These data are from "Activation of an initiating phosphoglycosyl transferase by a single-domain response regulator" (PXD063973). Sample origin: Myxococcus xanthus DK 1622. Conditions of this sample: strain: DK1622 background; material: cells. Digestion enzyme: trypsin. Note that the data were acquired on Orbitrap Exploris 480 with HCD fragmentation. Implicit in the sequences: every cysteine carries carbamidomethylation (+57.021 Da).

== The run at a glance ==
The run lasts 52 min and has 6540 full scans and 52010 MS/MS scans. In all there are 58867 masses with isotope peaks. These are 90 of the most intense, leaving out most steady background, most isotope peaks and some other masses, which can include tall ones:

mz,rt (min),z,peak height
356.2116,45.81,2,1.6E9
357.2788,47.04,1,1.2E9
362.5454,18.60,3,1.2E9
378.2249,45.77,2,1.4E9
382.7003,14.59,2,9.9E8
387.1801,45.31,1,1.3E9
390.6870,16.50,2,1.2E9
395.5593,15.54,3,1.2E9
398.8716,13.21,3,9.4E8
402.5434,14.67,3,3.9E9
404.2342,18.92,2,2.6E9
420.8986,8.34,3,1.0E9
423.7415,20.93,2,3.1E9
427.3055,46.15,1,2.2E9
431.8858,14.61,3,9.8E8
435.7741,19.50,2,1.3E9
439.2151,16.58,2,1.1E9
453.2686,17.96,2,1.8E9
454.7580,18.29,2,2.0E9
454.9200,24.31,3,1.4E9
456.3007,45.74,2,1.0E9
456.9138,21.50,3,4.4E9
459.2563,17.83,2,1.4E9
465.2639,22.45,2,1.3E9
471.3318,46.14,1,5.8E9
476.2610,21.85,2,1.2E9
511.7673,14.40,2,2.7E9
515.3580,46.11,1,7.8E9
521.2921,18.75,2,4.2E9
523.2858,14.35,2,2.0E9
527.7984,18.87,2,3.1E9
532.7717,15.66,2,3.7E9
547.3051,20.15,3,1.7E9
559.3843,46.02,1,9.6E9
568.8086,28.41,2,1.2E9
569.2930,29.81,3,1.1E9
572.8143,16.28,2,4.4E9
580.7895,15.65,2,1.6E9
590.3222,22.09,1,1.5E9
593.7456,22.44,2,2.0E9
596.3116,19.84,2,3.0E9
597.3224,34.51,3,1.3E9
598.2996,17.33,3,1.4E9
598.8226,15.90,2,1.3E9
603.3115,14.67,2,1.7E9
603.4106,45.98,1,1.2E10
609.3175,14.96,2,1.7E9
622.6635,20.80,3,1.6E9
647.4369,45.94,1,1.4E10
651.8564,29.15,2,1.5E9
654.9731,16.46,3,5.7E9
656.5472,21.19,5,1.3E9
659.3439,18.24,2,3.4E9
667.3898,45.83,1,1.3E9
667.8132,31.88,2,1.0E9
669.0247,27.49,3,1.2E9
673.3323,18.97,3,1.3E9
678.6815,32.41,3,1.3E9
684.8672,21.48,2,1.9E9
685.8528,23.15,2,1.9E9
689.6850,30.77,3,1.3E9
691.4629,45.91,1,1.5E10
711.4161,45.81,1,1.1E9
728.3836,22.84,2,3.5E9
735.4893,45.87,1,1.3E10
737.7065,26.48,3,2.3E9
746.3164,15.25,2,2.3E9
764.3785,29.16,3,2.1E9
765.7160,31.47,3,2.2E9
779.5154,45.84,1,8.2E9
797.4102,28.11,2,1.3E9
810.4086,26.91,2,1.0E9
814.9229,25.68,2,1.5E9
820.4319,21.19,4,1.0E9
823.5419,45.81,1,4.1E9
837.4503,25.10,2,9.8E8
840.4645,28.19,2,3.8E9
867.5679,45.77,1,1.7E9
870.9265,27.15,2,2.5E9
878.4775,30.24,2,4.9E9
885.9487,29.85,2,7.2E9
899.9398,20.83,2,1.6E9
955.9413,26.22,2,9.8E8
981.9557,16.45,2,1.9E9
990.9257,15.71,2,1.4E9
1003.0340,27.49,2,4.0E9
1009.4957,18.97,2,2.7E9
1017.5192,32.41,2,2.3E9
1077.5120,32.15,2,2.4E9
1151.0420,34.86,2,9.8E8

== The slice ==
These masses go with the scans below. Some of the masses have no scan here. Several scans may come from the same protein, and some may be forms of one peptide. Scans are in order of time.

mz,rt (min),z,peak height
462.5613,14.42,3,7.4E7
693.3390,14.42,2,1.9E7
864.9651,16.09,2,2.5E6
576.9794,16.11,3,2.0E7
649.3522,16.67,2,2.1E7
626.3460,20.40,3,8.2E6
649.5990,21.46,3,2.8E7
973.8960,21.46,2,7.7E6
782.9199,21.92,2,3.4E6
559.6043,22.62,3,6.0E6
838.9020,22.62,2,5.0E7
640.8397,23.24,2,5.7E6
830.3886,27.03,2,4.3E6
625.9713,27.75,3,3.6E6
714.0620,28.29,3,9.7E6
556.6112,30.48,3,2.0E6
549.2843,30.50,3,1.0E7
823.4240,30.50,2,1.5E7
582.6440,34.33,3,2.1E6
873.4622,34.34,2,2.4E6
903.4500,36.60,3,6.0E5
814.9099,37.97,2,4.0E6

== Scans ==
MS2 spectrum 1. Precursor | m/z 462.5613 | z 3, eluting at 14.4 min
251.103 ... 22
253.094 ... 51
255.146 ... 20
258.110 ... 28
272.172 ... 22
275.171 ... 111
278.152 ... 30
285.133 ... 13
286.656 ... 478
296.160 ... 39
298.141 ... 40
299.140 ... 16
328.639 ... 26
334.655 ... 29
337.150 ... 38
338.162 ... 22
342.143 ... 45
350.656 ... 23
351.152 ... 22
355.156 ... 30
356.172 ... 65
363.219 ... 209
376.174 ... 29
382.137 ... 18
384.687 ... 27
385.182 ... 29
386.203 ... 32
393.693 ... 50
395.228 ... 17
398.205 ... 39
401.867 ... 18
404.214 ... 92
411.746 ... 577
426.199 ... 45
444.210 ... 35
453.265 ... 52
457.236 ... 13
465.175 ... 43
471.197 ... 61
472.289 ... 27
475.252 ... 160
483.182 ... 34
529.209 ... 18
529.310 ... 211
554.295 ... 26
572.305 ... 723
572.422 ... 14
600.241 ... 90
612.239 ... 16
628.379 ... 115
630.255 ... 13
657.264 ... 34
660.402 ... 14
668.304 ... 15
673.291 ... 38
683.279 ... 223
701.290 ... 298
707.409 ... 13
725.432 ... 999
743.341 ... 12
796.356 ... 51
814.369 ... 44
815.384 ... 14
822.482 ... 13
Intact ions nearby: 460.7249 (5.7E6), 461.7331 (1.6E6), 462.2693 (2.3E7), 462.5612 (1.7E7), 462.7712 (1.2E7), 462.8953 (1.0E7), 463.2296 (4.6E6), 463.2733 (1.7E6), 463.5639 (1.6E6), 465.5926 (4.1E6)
First choice: AFHDETLPAEGAK (0.99)
Source protein: Phosphomethylpyrimidine synthase (thiC, Q1D4L3)
Annotation: 253.094: int HD, 258.110: int AEG, 275.171: y3, 285.133: int FH, 286.656: y6^2+, 298.141: int PAE, 338.162: b3-18, 342.143: b6-18^2+, 351.152: b6^2+, 356.172: b3, 382.137: int HDE, 386.203: y4-18, 404.214: y4, 426.199: int PAEGA, 457.236: y5-18, 471.197: b4, 475.252: y5, 483.182: int HDET, 554.295: y6-18, 572.305: y6, 600.241: b5, 673.291: a6, 683.279: b6-18, 701.290: b6, 796.356: b7-18, 814.369: b7
Likely interfering peptide: TPPVGTVPR, 2+, precursor 462.27. Ions: 272.172: y2, 296.160: b3, 395.228: b4, 472.289: y4, 529.310: y5, 628.379: y6, 725.432: y7, 822.482: y8

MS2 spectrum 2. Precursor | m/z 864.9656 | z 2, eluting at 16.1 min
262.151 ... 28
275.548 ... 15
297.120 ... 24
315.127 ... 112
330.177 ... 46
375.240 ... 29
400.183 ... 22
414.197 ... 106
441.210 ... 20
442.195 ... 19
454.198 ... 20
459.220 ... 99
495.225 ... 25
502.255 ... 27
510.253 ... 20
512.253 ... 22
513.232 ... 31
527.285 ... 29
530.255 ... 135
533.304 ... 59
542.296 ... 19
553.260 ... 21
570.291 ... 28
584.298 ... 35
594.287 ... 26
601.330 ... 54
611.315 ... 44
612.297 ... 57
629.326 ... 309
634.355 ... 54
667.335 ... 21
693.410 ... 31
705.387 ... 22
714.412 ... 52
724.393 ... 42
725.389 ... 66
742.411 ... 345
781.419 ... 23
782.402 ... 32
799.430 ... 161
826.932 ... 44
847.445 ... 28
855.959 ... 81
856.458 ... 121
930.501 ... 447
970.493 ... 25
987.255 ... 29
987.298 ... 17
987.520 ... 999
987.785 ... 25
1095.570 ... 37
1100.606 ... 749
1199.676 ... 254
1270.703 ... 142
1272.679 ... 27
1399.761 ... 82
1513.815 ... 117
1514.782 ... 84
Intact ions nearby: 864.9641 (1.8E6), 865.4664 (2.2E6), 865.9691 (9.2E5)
First choice: SKNEAVLGPQATGTISR (0.99)
Source protein: Efflux transporter, RND family, MFP subunit (MXAN_2968, Q1D846)
Annotation: 262.151: y2, 297.120: int NEA-18, 315.127: int NEA, 330.177: b3, 375.240: y3, 414.197: int NEAV, 441.210: b4-18, 442.195: b4-17, 459.220: b4, 512.253: b5-18, 513.232: b5-17, 530.255: b5, 533.304: y5, 542.296: y11-17^2+, 601.330: a6, 611.315: b6-18, 612.297: b6-17, 629.326: b6, 634.355: y6, 705.387: y7, 714.412: a7, 724.393: b7-18, 725.389: b7-17, 742.411: b7, 781.419: b8-18, 782.402: b8-17, 799.430: b8, 855.959: precursor-18^2+, 856.458: precursor-17^2+, 930.501: y9, 970.493: y10-17, 987.520: y10, 1095.570: b11, 1100.606: y11, 1199.676: y12, 1270.703: y13, 1399.761: y14, 1513.815: y15

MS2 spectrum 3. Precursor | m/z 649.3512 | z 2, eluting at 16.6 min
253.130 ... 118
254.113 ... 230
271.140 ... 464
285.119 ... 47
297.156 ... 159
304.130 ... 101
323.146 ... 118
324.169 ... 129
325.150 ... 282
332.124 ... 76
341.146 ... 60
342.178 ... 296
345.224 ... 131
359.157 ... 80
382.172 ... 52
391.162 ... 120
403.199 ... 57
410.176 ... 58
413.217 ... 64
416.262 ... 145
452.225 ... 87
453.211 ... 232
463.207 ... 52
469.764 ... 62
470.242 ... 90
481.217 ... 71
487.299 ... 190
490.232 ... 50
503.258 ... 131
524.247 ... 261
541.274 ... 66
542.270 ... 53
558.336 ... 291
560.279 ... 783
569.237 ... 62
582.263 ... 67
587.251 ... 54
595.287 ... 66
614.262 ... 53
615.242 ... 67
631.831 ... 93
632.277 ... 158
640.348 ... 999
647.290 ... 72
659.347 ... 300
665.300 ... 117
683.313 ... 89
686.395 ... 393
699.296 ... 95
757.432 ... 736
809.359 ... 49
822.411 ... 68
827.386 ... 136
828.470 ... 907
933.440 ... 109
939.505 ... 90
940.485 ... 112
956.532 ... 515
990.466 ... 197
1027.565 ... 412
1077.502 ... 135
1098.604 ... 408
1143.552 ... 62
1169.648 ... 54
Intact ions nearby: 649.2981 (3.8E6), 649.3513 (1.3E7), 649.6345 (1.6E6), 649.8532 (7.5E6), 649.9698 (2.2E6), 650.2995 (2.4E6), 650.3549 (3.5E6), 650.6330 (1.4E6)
First choice: QAAAQAAQAAAGLR (0.99)
Source protein: Efflux transporter, RND family, MFP subunit (MXAN_2968, Q1D846)
Annotation: 253.130: b3-18, 254.113: b3-17, 271.140: b3, 324.169: b4-18, 325.150: b4-17, 342.178: b4, 345.224: y3, 416.262: y4, 452.225: b5-18, 453.211: b5-17, 487.299: y5, 524.247: b6-17, 541.274: b6, 558.336: y6, 595.287: b7-17, 640.348: precursor-18^2+, 686.395: y7, 757.432: y8, 828.470: y9, 939.505: y10-17, 956.532: y10, 1027.565: y11, 1098.604: y12, 1169.648: y13

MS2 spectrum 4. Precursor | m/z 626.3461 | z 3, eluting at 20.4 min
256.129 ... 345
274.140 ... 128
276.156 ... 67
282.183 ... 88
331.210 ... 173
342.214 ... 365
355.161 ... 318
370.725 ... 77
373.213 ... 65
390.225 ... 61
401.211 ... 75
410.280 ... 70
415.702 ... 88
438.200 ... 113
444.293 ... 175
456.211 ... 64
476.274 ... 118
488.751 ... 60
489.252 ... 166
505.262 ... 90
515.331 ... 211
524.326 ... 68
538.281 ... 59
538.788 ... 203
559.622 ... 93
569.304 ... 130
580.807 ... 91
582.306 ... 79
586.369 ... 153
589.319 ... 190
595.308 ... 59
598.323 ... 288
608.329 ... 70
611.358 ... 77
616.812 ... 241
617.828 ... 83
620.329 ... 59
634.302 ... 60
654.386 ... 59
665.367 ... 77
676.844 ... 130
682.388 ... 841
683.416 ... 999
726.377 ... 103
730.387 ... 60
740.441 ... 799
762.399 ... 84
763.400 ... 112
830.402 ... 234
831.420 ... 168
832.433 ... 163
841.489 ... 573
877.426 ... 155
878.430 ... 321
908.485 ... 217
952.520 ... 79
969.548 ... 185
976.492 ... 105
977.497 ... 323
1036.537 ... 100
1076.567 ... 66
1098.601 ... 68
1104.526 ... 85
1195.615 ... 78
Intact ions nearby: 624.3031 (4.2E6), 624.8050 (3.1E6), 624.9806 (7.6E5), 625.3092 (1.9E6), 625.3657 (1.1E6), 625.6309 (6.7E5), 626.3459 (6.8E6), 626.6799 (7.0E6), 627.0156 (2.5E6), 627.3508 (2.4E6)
First choice: ASNKPALPEQTGPAALGVR (0.99)
Source protein: Efflux transporter, RND family, MFP subunit (MXAN_2968, Q1D846)
Annotation: 256.129: int TGP, 282.183: int PAL, 331.210: y3, 342.214: y7^2+, 355.161: int PEQ, 370.725: y8^2+, 390.225: b8^2+, 401.211: b4, 444.293: y4, 456.211: int PEQT, 476.274: y10-18^2+, 515.331: y5, 569.304: b6, 586.369: y6, 589.319: y12-18^2+, 598.323: y12^2+, 665.367: b7-17, 682.388: b7, 683.416: y7, 740.441: y8, 841.489: y9, 908.485: b9, 952.520: y10-17, 969.548: y10, 1036.537: b10, 1098.601: y11

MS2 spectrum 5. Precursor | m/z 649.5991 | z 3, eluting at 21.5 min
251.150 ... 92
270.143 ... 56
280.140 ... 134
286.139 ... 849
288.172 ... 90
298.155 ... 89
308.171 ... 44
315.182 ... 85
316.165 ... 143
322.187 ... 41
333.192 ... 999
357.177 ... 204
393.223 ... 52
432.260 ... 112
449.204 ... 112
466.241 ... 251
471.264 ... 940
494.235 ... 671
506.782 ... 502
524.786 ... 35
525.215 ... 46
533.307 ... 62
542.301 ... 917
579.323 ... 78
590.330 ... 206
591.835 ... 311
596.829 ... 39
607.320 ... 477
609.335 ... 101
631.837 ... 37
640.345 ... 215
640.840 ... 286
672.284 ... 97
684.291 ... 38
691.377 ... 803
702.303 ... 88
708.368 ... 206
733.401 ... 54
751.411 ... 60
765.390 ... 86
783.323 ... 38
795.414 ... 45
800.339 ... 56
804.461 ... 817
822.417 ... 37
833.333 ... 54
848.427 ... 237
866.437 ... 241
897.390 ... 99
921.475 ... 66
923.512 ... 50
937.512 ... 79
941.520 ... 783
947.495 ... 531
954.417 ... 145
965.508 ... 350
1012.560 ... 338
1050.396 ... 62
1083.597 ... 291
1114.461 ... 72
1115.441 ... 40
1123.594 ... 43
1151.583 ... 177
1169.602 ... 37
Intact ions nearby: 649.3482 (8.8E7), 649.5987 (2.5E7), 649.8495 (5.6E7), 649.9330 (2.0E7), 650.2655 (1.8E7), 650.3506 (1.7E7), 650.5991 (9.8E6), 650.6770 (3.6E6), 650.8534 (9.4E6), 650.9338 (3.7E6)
First choice: VAHFCSMCGPQFCSMK (0.90)
Source protein: Phosphomethylpyrimidine synthase (thiC, Q1D4L3)
Annotation: 308.171: b3, 449.204: y7^2+, 525.215: y4, 672.284: y5, 684.291: b6-18, 702.303: b6, 783.323: y6-17, 800.339: y6, 833.333: b7, 897.390: y7, 954.417: y8, 1050.396: b9, 1114.461: y9

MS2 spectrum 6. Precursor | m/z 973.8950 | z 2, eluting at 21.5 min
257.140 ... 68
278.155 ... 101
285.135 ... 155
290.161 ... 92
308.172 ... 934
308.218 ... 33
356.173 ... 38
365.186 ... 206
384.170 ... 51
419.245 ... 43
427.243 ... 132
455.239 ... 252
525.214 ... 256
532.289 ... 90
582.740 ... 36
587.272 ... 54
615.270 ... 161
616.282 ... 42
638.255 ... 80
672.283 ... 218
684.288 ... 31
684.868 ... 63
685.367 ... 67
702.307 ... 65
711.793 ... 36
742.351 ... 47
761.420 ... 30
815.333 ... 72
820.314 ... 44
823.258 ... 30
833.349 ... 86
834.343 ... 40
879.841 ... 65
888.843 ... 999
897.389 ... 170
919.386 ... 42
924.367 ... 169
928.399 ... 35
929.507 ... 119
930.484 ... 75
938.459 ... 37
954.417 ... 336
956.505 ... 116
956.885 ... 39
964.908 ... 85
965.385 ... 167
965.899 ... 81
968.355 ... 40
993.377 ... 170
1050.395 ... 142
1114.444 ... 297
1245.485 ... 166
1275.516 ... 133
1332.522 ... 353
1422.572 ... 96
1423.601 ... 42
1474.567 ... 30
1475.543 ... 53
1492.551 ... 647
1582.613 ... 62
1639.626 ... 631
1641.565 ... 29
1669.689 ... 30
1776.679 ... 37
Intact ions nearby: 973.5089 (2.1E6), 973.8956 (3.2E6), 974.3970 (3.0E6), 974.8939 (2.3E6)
Same neutral mass as scan 5, in a different charge state and at about the same time. Recurring here: that scan's b6, b7, b9, y4, y5, y7, y8 and y9.
First choice: VAHFCSMCGPQFCSMK (0.99)
Source protein: Phosphomethylpyrimidine synthase (thiC, Q1D4L3)
Annotation: 257.140: int HF-28, 278.155: y2, 285.135: int HF, 290.161: b3-18, 308.172: b3, 356.173: int AHF, 365.186: y3, 427.243: a4, 455.239: b4, 525.214: y4, 587.272: a5, 615.270: b5, 638.255: b11^2+, 672.283: y5, 684.288: b6-18, 702.307: b6, 711.793: b12^2+, 815.333: b7-18, 820.314: y13^2+, 833.349: b7, 879.841: y14-18^2+, 888.843: y14^2+, 897.389: y7, 924.367: y15^2+, 954.417: y8, 964.908: precursor-18^2+, 965.385: precursor-17^2+, 993.377: b8, 1050.395: b9, 1114.444: y9, 1245.485: y10, 1275.516: b11, 1332.522: y11, 1422.572: b12, 1474.567: y12-18, 1475.543: y12-17, 1492.551: y12, 1582.613: b13, 1639.626: y13, 1776.679: y14

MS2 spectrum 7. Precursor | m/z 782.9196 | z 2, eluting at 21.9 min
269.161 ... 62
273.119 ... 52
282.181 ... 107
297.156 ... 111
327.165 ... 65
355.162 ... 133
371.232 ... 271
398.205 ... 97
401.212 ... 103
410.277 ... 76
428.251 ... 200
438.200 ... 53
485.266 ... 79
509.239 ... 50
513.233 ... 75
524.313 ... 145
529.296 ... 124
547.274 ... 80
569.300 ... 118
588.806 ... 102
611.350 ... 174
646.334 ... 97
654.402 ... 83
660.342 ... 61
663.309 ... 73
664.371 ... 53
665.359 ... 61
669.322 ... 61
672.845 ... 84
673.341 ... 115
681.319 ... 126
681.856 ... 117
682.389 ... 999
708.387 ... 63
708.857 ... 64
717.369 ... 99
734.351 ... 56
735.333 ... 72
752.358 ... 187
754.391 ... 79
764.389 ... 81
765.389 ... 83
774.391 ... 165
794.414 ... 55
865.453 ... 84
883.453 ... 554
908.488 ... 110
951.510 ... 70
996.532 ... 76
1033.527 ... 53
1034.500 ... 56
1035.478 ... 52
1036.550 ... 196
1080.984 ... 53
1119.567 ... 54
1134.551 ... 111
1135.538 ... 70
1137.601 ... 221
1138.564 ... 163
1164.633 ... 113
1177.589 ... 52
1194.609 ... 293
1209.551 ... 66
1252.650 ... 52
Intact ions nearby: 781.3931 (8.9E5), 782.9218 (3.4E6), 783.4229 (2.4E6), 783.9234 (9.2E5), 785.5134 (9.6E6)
Compared with scan 4, the neutral mass is about 312.19 Da lighter. The peaks in common include that scan's b4, b6, b7, b9 and b10. Moved by the same mass: that scan's y7 to 371.232 (y4 here), y8 to 428.251 (y5 here), y9 to 529.296 (y6 here).
First choice: ASNKPALPEQTGPAAL (0.99)
Source protein: Efflux transporter, RND family, MFP subunit (MXAN_2968, Q1D846)
Annotation: 273.119: b3, 282.181: int PAL, 297.156: int GPAA, 327.165: int TGPA, 355.162: int PEQ, 371.232: y4, 401.212: b4, 410.277: int KPAL, 428.251: y5, 513.233: int PEQTG, 529.296: y6, 569.300: b6, 588.806: b12-18^2+, 646.334: b13^2+, 664.371: b7-18, 665.359: b7-17, 672.845: b14-18^2+, 673.341: b14-17^2+, 681.856: b14^2+, 682.389: b7, 708.857: b15-17^2+, 717.369: b15^2+, 865.453: y9-18, 883.453: y9, 908.488: b9, 996.532: y10, 1036.550: b10, 1119.567: b11-18, 1137.601: b11, 1164.633: y12, 1177.589: b12-17, 1194.609: b12

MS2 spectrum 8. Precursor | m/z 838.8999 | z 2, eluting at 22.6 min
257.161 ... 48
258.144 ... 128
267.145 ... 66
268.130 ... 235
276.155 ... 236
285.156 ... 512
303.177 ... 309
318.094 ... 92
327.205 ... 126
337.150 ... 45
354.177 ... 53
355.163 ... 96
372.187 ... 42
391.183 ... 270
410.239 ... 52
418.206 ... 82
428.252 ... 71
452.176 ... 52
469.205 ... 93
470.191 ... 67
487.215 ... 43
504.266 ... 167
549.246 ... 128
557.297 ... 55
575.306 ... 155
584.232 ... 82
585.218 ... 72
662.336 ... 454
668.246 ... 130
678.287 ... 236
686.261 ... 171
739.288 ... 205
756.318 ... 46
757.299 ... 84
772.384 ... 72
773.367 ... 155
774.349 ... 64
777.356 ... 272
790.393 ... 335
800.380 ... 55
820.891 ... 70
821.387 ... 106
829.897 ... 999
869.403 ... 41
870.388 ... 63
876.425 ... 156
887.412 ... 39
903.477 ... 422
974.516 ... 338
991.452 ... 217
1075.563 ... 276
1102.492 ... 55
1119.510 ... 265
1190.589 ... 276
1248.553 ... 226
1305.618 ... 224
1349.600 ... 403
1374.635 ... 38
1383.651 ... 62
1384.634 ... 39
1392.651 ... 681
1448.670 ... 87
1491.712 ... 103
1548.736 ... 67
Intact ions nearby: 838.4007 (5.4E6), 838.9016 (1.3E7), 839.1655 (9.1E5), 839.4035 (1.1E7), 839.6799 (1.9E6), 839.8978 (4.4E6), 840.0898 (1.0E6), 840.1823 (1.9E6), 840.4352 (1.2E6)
First choice: QGVSDDTALQSALDEK (0.99)
Source protein: Phosphomethylpyrimidine synthase (thiC, Q1D4L3)
Annotation: 257.161: a3, 258.144: y2-18, 267.145: b3-18, 268.130: b3-17, 276.155: y2, 285.156: b3, 318.094: int SDD, 354.177: b4-18, 355.163: b4-17, 372.187: b4, 391.183: y3, 469.205: b5-18, 470.191: b5-17, 487.215: b5, 504.266: y4, 557.297: y5-18, 575.306: y5, 584.232: b6-18, 585.218: b6-17, 662.336: y6, 686.261: b7-17, 756.318: b8-18, 757.299: b8-17, 772.384: y7-18, 773.367: y7-17, 790.393: y7, 829.897: precursor-18^2+, 869.403: b9-18, 870.388: b9-17, 887.412: b9, 903.477: y8, 974.516: y9, 1075.563: y10, 1102.492: b11, 1190.589: y11, 1305.618: y12, 1374.635: y13-18, 1383.651: b14-18, 1384.634: b14-17, 1392.651: y13, 1491.712: y14, 1548.736: y15

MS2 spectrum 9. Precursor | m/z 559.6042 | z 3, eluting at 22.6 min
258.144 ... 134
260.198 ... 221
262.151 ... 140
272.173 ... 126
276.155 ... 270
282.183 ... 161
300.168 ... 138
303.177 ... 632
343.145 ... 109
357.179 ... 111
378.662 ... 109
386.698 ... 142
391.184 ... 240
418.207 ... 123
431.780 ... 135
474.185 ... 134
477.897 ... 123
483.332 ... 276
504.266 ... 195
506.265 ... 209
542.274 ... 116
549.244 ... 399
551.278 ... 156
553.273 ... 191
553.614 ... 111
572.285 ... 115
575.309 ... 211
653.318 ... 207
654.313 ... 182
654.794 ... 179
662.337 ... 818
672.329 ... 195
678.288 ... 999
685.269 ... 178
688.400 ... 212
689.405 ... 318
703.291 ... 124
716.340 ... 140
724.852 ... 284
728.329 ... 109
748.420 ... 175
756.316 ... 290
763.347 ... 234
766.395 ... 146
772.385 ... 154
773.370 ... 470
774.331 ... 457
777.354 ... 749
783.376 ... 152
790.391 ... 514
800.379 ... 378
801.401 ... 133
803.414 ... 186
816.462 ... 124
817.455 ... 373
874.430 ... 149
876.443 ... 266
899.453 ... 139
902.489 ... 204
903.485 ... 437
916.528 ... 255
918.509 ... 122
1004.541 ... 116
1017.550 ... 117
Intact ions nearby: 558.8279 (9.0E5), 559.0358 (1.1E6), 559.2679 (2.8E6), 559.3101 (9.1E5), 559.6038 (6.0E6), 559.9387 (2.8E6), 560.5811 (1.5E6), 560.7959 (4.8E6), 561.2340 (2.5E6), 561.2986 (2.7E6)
The same neutral mass as scan 8, in a different charge state and at about the same time. Recurring here: scan 8's y2, y3, y4, y5, y6, y7 and y8.
First choice: QGVSDDTALQSALDEK (0.99)
Source protein: Phosphomethylpyrimidine synthase (thiC, Q1D4L3)
Annotation: 258.144: y2-18, 276.155: y2, 386.698: y7-18^2+, 391.184: y3, 504.266: y4, 575.309: y5, 653.318: y12^2+, 662.337: y6, 685.269: b7-18, 703.291: b7, 756.316: b8-18, 772.385: y7-18, 773.370: y7-17, 774.331: b8, 790.391: y7, 903.485: y8

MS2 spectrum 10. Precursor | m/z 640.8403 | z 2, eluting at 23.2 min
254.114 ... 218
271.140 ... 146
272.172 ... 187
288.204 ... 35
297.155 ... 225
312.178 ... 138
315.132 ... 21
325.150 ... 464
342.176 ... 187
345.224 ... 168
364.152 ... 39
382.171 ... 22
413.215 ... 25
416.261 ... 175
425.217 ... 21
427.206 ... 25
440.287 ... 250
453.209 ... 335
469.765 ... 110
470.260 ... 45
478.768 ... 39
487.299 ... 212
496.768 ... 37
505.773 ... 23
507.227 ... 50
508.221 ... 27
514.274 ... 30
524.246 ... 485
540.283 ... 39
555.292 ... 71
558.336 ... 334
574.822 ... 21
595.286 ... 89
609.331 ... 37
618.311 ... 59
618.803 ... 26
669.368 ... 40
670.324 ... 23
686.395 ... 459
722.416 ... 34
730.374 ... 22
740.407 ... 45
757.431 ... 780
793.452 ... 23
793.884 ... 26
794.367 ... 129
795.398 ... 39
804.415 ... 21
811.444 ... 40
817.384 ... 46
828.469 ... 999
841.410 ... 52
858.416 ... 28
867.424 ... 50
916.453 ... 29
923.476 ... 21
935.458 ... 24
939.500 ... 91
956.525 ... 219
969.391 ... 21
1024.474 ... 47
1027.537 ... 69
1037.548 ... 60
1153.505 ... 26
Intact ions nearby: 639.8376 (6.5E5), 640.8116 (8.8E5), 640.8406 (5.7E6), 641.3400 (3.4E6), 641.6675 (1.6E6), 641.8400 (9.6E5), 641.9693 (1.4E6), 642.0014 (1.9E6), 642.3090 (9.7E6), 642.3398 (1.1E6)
Compared with scan 3, this peptide measures about 17.02 Da lighter. The peaks in common include scan 3's y3, y4, y5, y6, y7, y8, y9 and y10. Moved by the same mass: that scan's b3 to 254.114, b4 to 325.150, b6 to 524.246.
First choice: (-17.03)-QAAAQAAQAAAGLR (0.99)
Source protein: Efflux transporter, RND family, MFP subunit (MXAN_2968, Q1D846)
Annotation: 254.114: b3, 271.140: int AAQ, 288.204: y2, 297.155: a4, 325.150: b4, 342.176: int AAAQ, 345.224: y3, 416.261: y4, 425.217: a5, 453.209: b5, 478.768: y10^2+, 487.299: y5, 505.773: y11-17^2+, 524.246: b6, 558.336: y6, 595.286: b7, 669.368: y7-17, 686.395: y7, 740.407: y8-17, 757.431: y8, 811.444: y9-17, 828.469: y9, 939.500: y10-17, 956.525: y10

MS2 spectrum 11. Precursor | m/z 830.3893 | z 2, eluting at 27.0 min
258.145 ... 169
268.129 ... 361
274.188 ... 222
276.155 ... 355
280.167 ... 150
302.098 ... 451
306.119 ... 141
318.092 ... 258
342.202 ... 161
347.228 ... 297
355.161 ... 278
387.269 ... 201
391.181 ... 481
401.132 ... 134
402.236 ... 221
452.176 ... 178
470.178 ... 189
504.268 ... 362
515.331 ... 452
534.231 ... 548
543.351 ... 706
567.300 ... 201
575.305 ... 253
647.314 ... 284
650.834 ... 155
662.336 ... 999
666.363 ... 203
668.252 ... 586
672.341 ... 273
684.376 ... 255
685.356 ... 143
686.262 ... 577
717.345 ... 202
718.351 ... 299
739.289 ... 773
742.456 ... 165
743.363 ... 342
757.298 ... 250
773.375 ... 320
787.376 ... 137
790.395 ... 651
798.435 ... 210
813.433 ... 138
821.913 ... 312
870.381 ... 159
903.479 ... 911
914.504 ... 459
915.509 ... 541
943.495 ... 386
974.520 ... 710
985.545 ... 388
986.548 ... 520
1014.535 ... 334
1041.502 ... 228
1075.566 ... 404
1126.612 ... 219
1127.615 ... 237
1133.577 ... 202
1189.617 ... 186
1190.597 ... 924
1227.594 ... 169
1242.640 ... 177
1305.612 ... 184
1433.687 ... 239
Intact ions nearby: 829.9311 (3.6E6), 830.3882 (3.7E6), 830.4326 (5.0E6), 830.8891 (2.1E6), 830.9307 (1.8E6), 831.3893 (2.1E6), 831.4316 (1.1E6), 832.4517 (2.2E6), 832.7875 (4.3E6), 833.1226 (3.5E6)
Relative to scan 8, the neutral mass is about 17.02 Da lighter. Recurring here: that scan's y5, y6, y7, y8, y9, y10, y11 and y12. Moved by the same mass: scan 8's b3 to 268.129, b4 to 355.161, b9 to 870.381.
First choice: (-17.03)-QGVSDDTALQSALDEK (0.99)
Source protein: Phosphomethylpyrimidine synthase (thiC, Q1D4L3)
Annotation: 258.145: y2-18, 268.129: b3, 276.155: y2, 318.092: int SDD, 355.161: b4, 391.181: y3, 452.176: b5-18, 504.268: y4, 575.305: y5, 662.336: y6, 668.252: b7-18, 686.262: b7, 739.289: b8-18, 757.298: b8, 773.375: y7-17, 790.395: y7, 870.381: b9, 903.479: y8, 974.520: y9, 1075.566: y10, 1190.597: y11, 1305.612: y12
Likely interfering peptide: LLDQGM(+15.99)AGDNIGALVR, 2+, precursor 829.93. Ions: 274.188: y2, 342.202: b3, 387.269: y3, 515.331: y5, 742.456: y7, 914.504: y9, 985.545: y10

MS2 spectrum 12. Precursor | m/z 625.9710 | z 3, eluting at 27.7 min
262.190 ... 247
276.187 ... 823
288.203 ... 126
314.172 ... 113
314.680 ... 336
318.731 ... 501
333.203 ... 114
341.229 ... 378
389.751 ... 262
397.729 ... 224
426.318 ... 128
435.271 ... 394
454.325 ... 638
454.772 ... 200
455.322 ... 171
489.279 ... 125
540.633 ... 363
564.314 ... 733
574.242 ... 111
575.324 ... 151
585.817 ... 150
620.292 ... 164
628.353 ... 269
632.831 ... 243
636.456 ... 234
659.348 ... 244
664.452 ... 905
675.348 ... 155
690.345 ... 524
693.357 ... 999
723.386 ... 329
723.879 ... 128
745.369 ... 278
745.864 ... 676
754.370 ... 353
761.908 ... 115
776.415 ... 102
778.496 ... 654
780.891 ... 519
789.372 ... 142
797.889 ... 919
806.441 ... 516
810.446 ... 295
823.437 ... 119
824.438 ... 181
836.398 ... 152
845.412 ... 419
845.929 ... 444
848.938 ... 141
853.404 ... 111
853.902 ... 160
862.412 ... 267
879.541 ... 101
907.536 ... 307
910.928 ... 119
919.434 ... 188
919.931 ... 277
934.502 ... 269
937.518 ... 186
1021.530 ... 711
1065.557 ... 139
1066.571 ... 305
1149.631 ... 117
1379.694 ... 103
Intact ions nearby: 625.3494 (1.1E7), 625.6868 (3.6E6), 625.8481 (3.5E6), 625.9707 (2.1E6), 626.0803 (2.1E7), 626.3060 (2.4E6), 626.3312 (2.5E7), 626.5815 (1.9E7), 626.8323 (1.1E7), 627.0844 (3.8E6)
First choice: WEDQFNLSLDPERAR (0.90)
Source protein: Phosphomethylpyrimidine synthase (thiC, Q1D4L3)
Annotation: 314.680: y5^2+, 585.817: y10^2+, 620.292: precursor-17^3+, 628.353: y5, 659.348: y11^2+, 780.891: y13^2+, 845.412: y14^2+
Likely interfering peptide: AIRIPLNESQDDKSQIEEFIR, 4+, precursor 626.08. Ions: 288.203: y2, 341.229: b3, 435.271: y3, 564.314: y4, 664.452: b6, 693.357: y5, 778.496: b7, 806.441: y6, 907.536: b8, 934.502: y7, 1021.530: y8, 1149.631: y9

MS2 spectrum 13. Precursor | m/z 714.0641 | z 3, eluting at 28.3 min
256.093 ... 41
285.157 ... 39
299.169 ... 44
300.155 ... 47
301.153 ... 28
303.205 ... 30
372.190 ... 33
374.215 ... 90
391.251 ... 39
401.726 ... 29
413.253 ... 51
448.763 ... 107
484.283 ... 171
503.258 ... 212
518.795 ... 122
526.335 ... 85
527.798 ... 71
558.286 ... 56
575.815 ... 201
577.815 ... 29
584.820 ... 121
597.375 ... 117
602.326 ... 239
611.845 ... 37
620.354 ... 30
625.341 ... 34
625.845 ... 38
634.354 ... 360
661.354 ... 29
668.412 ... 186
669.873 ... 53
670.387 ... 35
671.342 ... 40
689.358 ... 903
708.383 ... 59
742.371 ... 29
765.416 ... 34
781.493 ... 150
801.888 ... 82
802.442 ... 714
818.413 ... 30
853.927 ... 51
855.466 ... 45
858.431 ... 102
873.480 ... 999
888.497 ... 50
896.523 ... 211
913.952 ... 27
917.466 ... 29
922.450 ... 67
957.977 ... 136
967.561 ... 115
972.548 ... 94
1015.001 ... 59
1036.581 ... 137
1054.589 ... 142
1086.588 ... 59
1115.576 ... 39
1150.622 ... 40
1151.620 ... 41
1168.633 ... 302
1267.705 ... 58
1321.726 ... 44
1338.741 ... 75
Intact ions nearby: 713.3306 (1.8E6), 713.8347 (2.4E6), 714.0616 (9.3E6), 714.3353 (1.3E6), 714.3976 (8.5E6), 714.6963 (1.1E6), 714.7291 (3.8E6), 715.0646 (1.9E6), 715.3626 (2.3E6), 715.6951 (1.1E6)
First choice: KGQVLAALDASNVAISVEQAR (0.99)
Source protein: Efflux transporter, RND family, MFP subunit (MXAN_2968, Q1D846)
Annotation: 285.157: int GQV, 300.155: int ALD, 301.153: int SNV, 372.190: int ASNV, 374.215: y3, 391.251: b8^2+, 401.726: y7^2+, 413.253: b4, 448.763: b9^2+, 484.283: b10^2+, 503.258: y4, 518.795: b11-18^2+, 526.335: b5, 527.798: b11^2+, 575.815: b12-18^2+, 584.820: b12^2+, 597.375: b6, 602.326: y5, 625.845: b13-17^2+, 634.354: b13^2+, 661.354: b14-17^2+, 668.412: b7, 669.873: b14^2+, 671.342: y6-18, 689.358: y6, 708.383: precursor-17^3+, 781.493: b8, 802.442: y7, 855.466: y8-18, 873.480: y8, 896.523: b9, 967.561: b10, 972.548: y9, 1036.581: b11-18, 1054.589: b11, 1086.588: y10, 1150.622: b12-18, 1151.620: b12-18 isotope, 1168.633: b12, 1267.705: b13, 1338.741: b14

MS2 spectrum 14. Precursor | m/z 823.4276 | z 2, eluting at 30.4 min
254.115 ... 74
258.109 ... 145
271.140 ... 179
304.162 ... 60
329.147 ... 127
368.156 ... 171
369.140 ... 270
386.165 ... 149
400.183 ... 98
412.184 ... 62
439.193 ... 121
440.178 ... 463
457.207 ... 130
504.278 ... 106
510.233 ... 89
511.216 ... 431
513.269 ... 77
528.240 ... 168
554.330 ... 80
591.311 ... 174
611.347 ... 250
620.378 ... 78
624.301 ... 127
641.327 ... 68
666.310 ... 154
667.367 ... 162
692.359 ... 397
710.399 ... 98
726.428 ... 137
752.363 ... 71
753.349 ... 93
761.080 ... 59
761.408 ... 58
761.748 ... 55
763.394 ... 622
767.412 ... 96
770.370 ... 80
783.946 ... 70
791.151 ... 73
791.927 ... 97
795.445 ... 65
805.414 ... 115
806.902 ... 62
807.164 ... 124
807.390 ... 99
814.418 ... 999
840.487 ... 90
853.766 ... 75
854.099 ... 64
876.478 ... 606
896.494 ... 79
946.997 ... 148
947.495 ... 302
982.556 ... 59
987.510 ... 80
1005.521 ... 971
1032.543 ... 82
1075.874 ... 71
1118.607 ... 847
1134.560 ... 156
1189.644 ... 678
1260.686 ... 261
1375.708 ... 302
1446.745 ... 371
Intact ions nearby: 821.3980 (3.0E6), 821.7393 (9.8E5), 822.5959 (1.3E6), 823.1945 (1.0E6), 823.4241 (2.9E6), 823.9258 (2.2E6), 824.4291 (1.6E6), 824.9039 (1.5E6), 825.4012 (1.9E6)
First choice: QAADAALELATSSLER (0.90)
Source protein: Efflux transporter, RND family, MFP subunit (MXAN_2968, Q1D846)
Annotation: 254.115: b3-17, 258.109: int AAD, 271.140: b3, 304.162: y2, 329.147: int AADA, 368.156: b4-18, 369.140: b4-17, 386.165: b4, 439.193: b5-18, 440.178: b5-17, 457.207: b5, 504.278: y4, 510.233: b6-18, 511.216: b6-17, 528.240: b6, 591.311: y5, 624.301: b7-17, 641.327: b7, 692.359: y6, 752.363: b8-18, 753.349: b8-17, 763.394: y7, 770.370: b8, 814.418: precursor-18^2+, 876.478: y8, 987.510: y9-18, 1005.521: y9, 1118.607: y10, 1189.644: y11, 1260.686: y12, 1375.708: y13, 1446.745: y14

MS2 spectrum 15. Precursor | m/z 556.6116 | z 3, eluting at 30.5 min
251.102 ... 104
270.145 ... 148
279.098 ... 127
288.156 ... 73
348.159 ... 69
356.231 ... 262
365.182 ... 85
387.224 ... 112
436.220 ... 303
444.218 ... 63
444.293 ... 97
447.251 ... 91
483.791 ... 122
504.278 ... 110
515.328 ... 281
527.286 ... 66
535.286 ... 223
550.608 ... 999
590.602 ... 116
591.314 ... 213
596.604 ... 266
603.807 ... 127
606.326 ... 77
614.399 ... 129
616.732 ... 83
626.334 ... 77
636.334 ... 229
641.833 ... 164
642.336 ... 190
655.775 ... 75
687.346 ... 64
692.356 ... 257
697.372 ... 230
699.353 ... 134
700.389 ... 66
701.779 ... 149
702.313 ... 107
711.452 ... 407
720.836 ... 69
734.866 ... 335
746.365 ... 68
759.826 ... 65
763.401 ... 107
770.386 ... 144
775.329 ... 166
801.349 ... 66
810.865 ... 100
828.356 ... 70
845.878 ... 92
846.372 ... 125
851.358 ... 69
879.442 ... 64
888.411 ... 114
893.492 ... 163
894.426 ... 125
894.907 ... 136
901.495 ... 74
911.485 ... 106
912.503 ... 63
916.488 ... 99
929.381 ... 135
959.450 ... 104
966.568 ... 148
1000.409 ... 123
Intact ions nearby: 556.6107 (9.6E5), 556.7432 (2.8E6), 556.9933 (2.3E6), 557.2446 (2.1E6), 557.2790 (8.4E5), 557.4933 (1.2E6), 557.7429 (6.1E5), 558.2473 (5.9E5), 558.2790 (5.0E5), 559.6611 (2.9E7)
Relative to scan 14, this peptide measures about 21.97 Da heavier. Recurring here: scan 14's y4, y5, y6 and y7.
First choice: QAADAALELATSSLER and a sodium ion in place of a proton (+21.982 Da), position not fixed by the fragments (0.90)
Source protein: Efflux transporter, RND family, MFP subunit (MXAN_2968, Q1D846)
Annotation: 270.145: int SSL-18, 288.156: int SSL, 504.278: y4, 550.608: precursor-18^3+, 591.314: y5, 606.326: y11^2+, 641.833: y12^2+, 642.336: y12^2+ isotope, 692.356: y6, 699.353: y13^2+, 734.866: y14^2+, 746.365: y7-17, 763.401: y7, 770.386: y15^2+, 775.329: b8-17, 888.411: b9-17, 959.450: b10-17

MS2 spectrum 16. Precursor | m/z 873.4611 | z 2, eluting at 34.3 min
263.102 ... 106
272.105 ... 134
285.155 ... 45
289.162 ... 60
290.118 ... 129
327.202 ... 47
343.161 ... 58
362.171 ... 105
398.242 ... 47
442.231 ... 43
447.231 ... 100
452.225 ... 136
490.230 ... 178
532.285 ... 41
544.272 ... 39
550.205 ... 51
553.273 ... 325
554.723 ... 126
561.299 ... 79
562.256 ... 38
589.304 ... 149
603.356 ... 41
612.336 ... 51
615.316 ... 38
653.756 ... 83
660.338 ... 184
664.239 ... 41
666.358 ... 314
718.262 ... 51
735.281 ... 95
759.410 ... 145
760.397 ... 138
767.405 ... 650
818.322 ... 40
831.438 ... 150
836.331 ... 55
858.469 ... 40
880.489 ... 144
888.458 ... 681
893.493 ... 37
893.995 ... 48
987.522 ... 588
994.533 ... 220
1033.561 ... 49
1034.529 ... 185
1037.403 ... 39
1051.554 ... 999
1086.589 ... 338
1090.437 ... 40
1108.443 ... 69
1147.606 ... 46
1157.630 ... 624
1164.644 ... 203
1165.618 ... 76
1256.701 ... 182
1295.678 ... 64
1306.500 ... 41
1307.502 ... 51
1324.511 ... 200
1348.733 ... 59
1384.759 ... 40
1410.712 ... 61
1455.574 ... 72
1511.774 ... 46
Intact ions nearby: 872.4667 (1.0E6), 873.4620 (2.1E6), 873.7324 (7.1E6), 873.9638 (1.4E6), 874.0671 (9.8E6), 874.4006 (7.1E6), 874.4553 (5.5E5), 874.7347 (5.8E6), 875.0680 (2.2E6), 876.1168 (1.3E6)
First choice: FDVQVAVVGAVVDASNR (0.99)
Source protein: Efflux transporter, RND family, MFP subunit (MXAN_2968, Q1D846)
Annotation: 263.102: b2, 289.162: y2, 327.202: int VQV, 343.161: int DVQ, 362.171: b3, 398.242: int VQVA, 442.231: int DVQV, 447.231: y4, 490.230: b4, 562.256: y5, 589.304: b5, 660.338: b6, 759.410: b7, 760.397: y7, 831.438: y8, 858.469: b8, 888.458: y9, 987.522: y10, 1086.589: y11, 1157.630: y12, 1256.701: y13, 1384.759: y14
Likely interfering peptide: MSAMENATSNATDMIGNLTLTYNR, 3+, precursor 873.73. Ions: 290.118: b3, 452.225: y3, 550.205: b5, 553.273: y4, 666.358: y5, 735.281: b7, 767.405: y6, 836.331: b8, 880.489: y7, 994.533: y8, 1037.403: b10, 1051.554: y9, 1108.443: b11, 1164.644: y10, 1295.678: y11, 1324.511: b13, 1410.712: y12

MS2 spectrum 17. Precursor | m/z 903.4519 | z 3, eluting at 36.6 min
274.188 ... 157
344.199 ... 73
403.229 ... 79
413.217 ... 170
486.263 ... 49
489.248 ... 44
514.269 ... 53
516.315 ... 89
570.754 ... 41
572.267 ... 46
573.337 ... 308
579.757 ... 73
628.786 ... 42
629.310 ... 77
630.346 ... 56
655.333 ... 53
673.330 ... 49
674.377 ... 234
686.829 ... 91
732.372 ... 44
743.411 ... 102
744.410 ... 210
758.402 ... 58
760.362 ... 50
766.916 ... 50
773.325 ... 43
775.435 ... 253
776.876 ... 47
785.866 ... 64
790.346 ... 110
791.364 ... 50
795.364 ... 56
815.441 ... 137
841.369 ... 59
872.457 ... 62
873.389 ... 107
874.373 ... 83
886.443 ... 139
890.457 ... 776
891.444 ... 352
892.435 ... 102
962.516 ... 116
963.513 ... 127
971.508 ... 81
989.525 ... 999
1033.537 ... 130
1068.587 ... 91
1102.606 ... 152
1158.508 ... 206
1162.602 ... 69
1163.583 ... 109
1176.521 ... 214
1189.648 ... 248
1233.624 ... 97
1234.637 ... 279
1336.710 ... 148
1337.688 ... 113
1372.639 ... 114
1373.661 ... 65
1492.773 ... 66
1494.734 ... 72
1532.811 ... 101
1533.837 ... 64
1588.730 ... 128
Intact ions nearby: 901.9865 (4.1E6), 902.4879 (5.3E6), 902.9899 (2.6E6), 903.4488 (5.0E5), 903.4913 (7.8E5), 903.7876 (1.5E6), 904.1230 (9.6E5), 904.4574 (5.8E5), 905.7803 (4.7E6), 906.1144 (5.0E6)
First choice: NVGDSVAM(+15.99)TPSTPVFSIVDTTGLEVR (0.99)
Source protein: Efflux transporter, RND family, MFP subunit (MXAN_2968, Q1D846)
Annotation: 274.188: y2, 344.199: int PVF, 403.229: y3, 486.263: y9-18^2+, 516.315: y4, 572.267: b6, 573.337: y5, 674.377: y6, 758.402: y7-17, 766.916: y14^2+, 773.325: b8-17, 775.435: y7, 790.346: b8, 872.457: y8-18, 873.389: b9-18, 874.373: b9-17, 890.457: y8, 971.508: y9-18, 989.525: y9, 1033.537: y19^2+, 1102.606: y10, 1158.508: b12-18, 1176.521: b12, 1189.648: y11, 1336.710: y12, 1372.639: b14, 1532.811: y14, 1588.730: b16-18

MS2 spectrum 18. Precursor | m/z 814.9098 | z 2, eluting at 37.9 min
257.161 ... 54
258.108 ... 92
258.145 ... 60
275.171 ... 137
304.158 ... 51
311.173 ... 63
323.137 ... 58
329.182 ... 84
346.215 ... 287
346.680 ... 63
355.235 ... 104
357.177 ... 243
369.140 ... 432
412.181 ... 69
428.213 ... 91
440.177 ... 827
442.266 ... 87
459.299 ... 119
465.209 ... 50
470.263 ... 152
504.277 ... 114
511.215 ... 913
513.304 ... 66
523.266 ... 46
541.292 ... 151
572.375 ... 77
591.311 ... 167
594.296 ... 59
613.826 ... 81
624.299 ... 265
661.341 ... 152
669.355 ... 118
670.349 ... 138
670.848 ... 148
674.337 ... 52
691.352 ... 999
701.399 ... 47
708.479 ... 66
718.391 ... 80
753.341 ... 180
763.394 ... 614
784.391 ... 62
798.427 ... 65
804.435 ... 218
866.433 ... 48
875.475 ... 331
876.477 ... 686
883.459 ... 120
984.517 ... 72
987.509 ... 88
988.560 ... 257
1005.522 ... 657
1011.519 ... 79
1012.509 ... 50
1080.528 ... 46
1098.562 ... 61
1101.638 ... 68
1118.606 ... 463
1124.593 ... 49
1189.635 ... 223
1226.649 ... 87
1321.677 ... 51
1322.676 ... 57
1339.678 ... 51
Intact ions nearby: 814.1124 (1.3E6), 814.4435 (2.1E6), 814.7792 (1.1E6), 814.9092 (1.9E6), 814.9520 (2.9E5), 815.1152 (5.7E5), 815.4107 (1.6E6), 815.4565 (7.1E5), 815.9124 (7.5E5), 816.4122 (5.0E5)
Against scan 14, this peptide measures about 17.04 Da lighter. The peaks in common include that scan's y2, y4, y5, y7, y8, y9, y10 and y11. Moved by the same mass: that scan's b4 to 369.140, b5 to 440.177, b6 to 511.215, b7 to 624.299, b8 to 753.341.
First choice: (-17.03)-QAADAALELATSSLER (0.99)
Source protein: Efflux transporter, RND family, MFP subunit (MXAN_2968, Q1D846)
Annotation: 258.108: int AAD, 304.158: y2, 369.140: b4, 412.181: a5, 440.177: b5, 504.277: y4, 511.215: b6, 591.311: y5, 624.299: b7, 753.341: b8, 763.394: y7, 866.433: b9, 876.477: y8, 987.509: y9-18, 1005.522: y9, 1118.606: y10, 1189.635: y11

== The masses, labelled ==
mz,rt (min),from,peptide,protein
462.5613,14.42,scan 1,AFHDETLPAEGAK,thiC
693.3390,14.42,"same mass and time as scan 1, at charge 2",AFHDETLPAEGAK,thiC
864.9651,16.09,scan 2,SKNEAVLGPQATGTISR,"Efflux transporter, RND family, MFP subunit (Q1D846)"
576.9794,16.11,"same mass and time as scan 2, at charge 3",SKNEAVLGPQATGTISR,"Efflux transporter, RND family, MFP subunit (Q1D846)"
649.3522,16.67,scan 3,QAAAQAAQAAAGLR,"Efflux transporter, RND family, MFP subunit (Q1D846)"
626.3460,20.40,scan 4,ASNKPALPEQTGPAALGVR,"Efflux transporter, RND family, MFP subunit (Q1D846)"
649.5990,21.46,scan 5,VAHFCSMCGPQFCSMK,thiC
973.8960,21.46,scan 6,VAHFCSMCGPQFCSMK,thiC
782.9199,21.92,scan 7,ASNKPALPEQTGPAAL,"Efflux transporter, RND family, MFP subunit (Q1D846)"
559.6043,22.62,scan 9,QGVSDDTALQSALDEK,thiC
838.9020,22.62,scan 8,QGVSDDTALQSALDEK,thiC
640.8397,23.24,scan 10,(-17.03)-QAAAQAAQAAAGLR,"Efflux transporter, RND family, MFP subunit (Q1D846)"
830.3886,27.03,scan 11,(-17.03)-QGVSDDTALQSALDEK,thiC
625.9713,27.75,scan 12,WEDQFNLSLDPERAR,thiC
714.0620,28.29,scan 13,KGQVLAALDASNVAISVEQAR,"Efflux transporter, RND family, MFP subunit (Q1D846)"
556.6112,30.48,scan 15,"QAADAALELATSSLER, carrying a sodium ion in place of a proton (+21.982 Da) at an undetermined site","Efflux transporter, RND family, MFP subunit (Q1D846)"
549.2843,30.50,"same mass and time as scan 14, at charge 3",QAADAALELATSSLER,"Efflux transporter, RND family, MFP subunit (Q1D846)"
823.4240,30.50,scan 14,QAADAALELATSSLER,"Efflux transporter, RND family, MFP subunit (Q1D846)"
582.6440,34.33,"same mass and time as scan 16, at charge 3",FDVQVAVVGAVVDASNR,"Efflux transporter, RND family, MFP subunit (Q1D846)"
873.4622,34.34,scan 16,FDVQVAVVGAVVDASNR,"Efflux transporter, RND family, MFP subunit (Q1D846)"
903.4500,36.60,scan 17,NVGDSVAM(+15.99)TPSTPVFSIVDTTGLEVR,"Efflux transporter, RND family, MFP subunit (Q1D846)"
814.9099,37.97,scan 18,(-17.03)-QAADAALELATSSLER,"Efflux transporter, RND family, MFP subunit (Q1D846)"

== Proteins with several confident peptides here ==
- Scans 1, 5, 6, 8, 9, 11 and 12: 4 peptides of Phosphomethylpyrimidine synthase (thiC, Q1D4L3). These scans cover residues 541-584 and 596-611 of its 624 residues.
- Scans 2, 3, 4, 7, 10, 13, 14, 15, 16, 17 and 18: 8 peptides of Efflux transporter, RND family, MFP subunit (MXAN_2968, Q1D846). These scans cover residues 30-48, 69-85, 96-116, 120-135, 159-172, 197-222 and 250-266 of its 373 residues.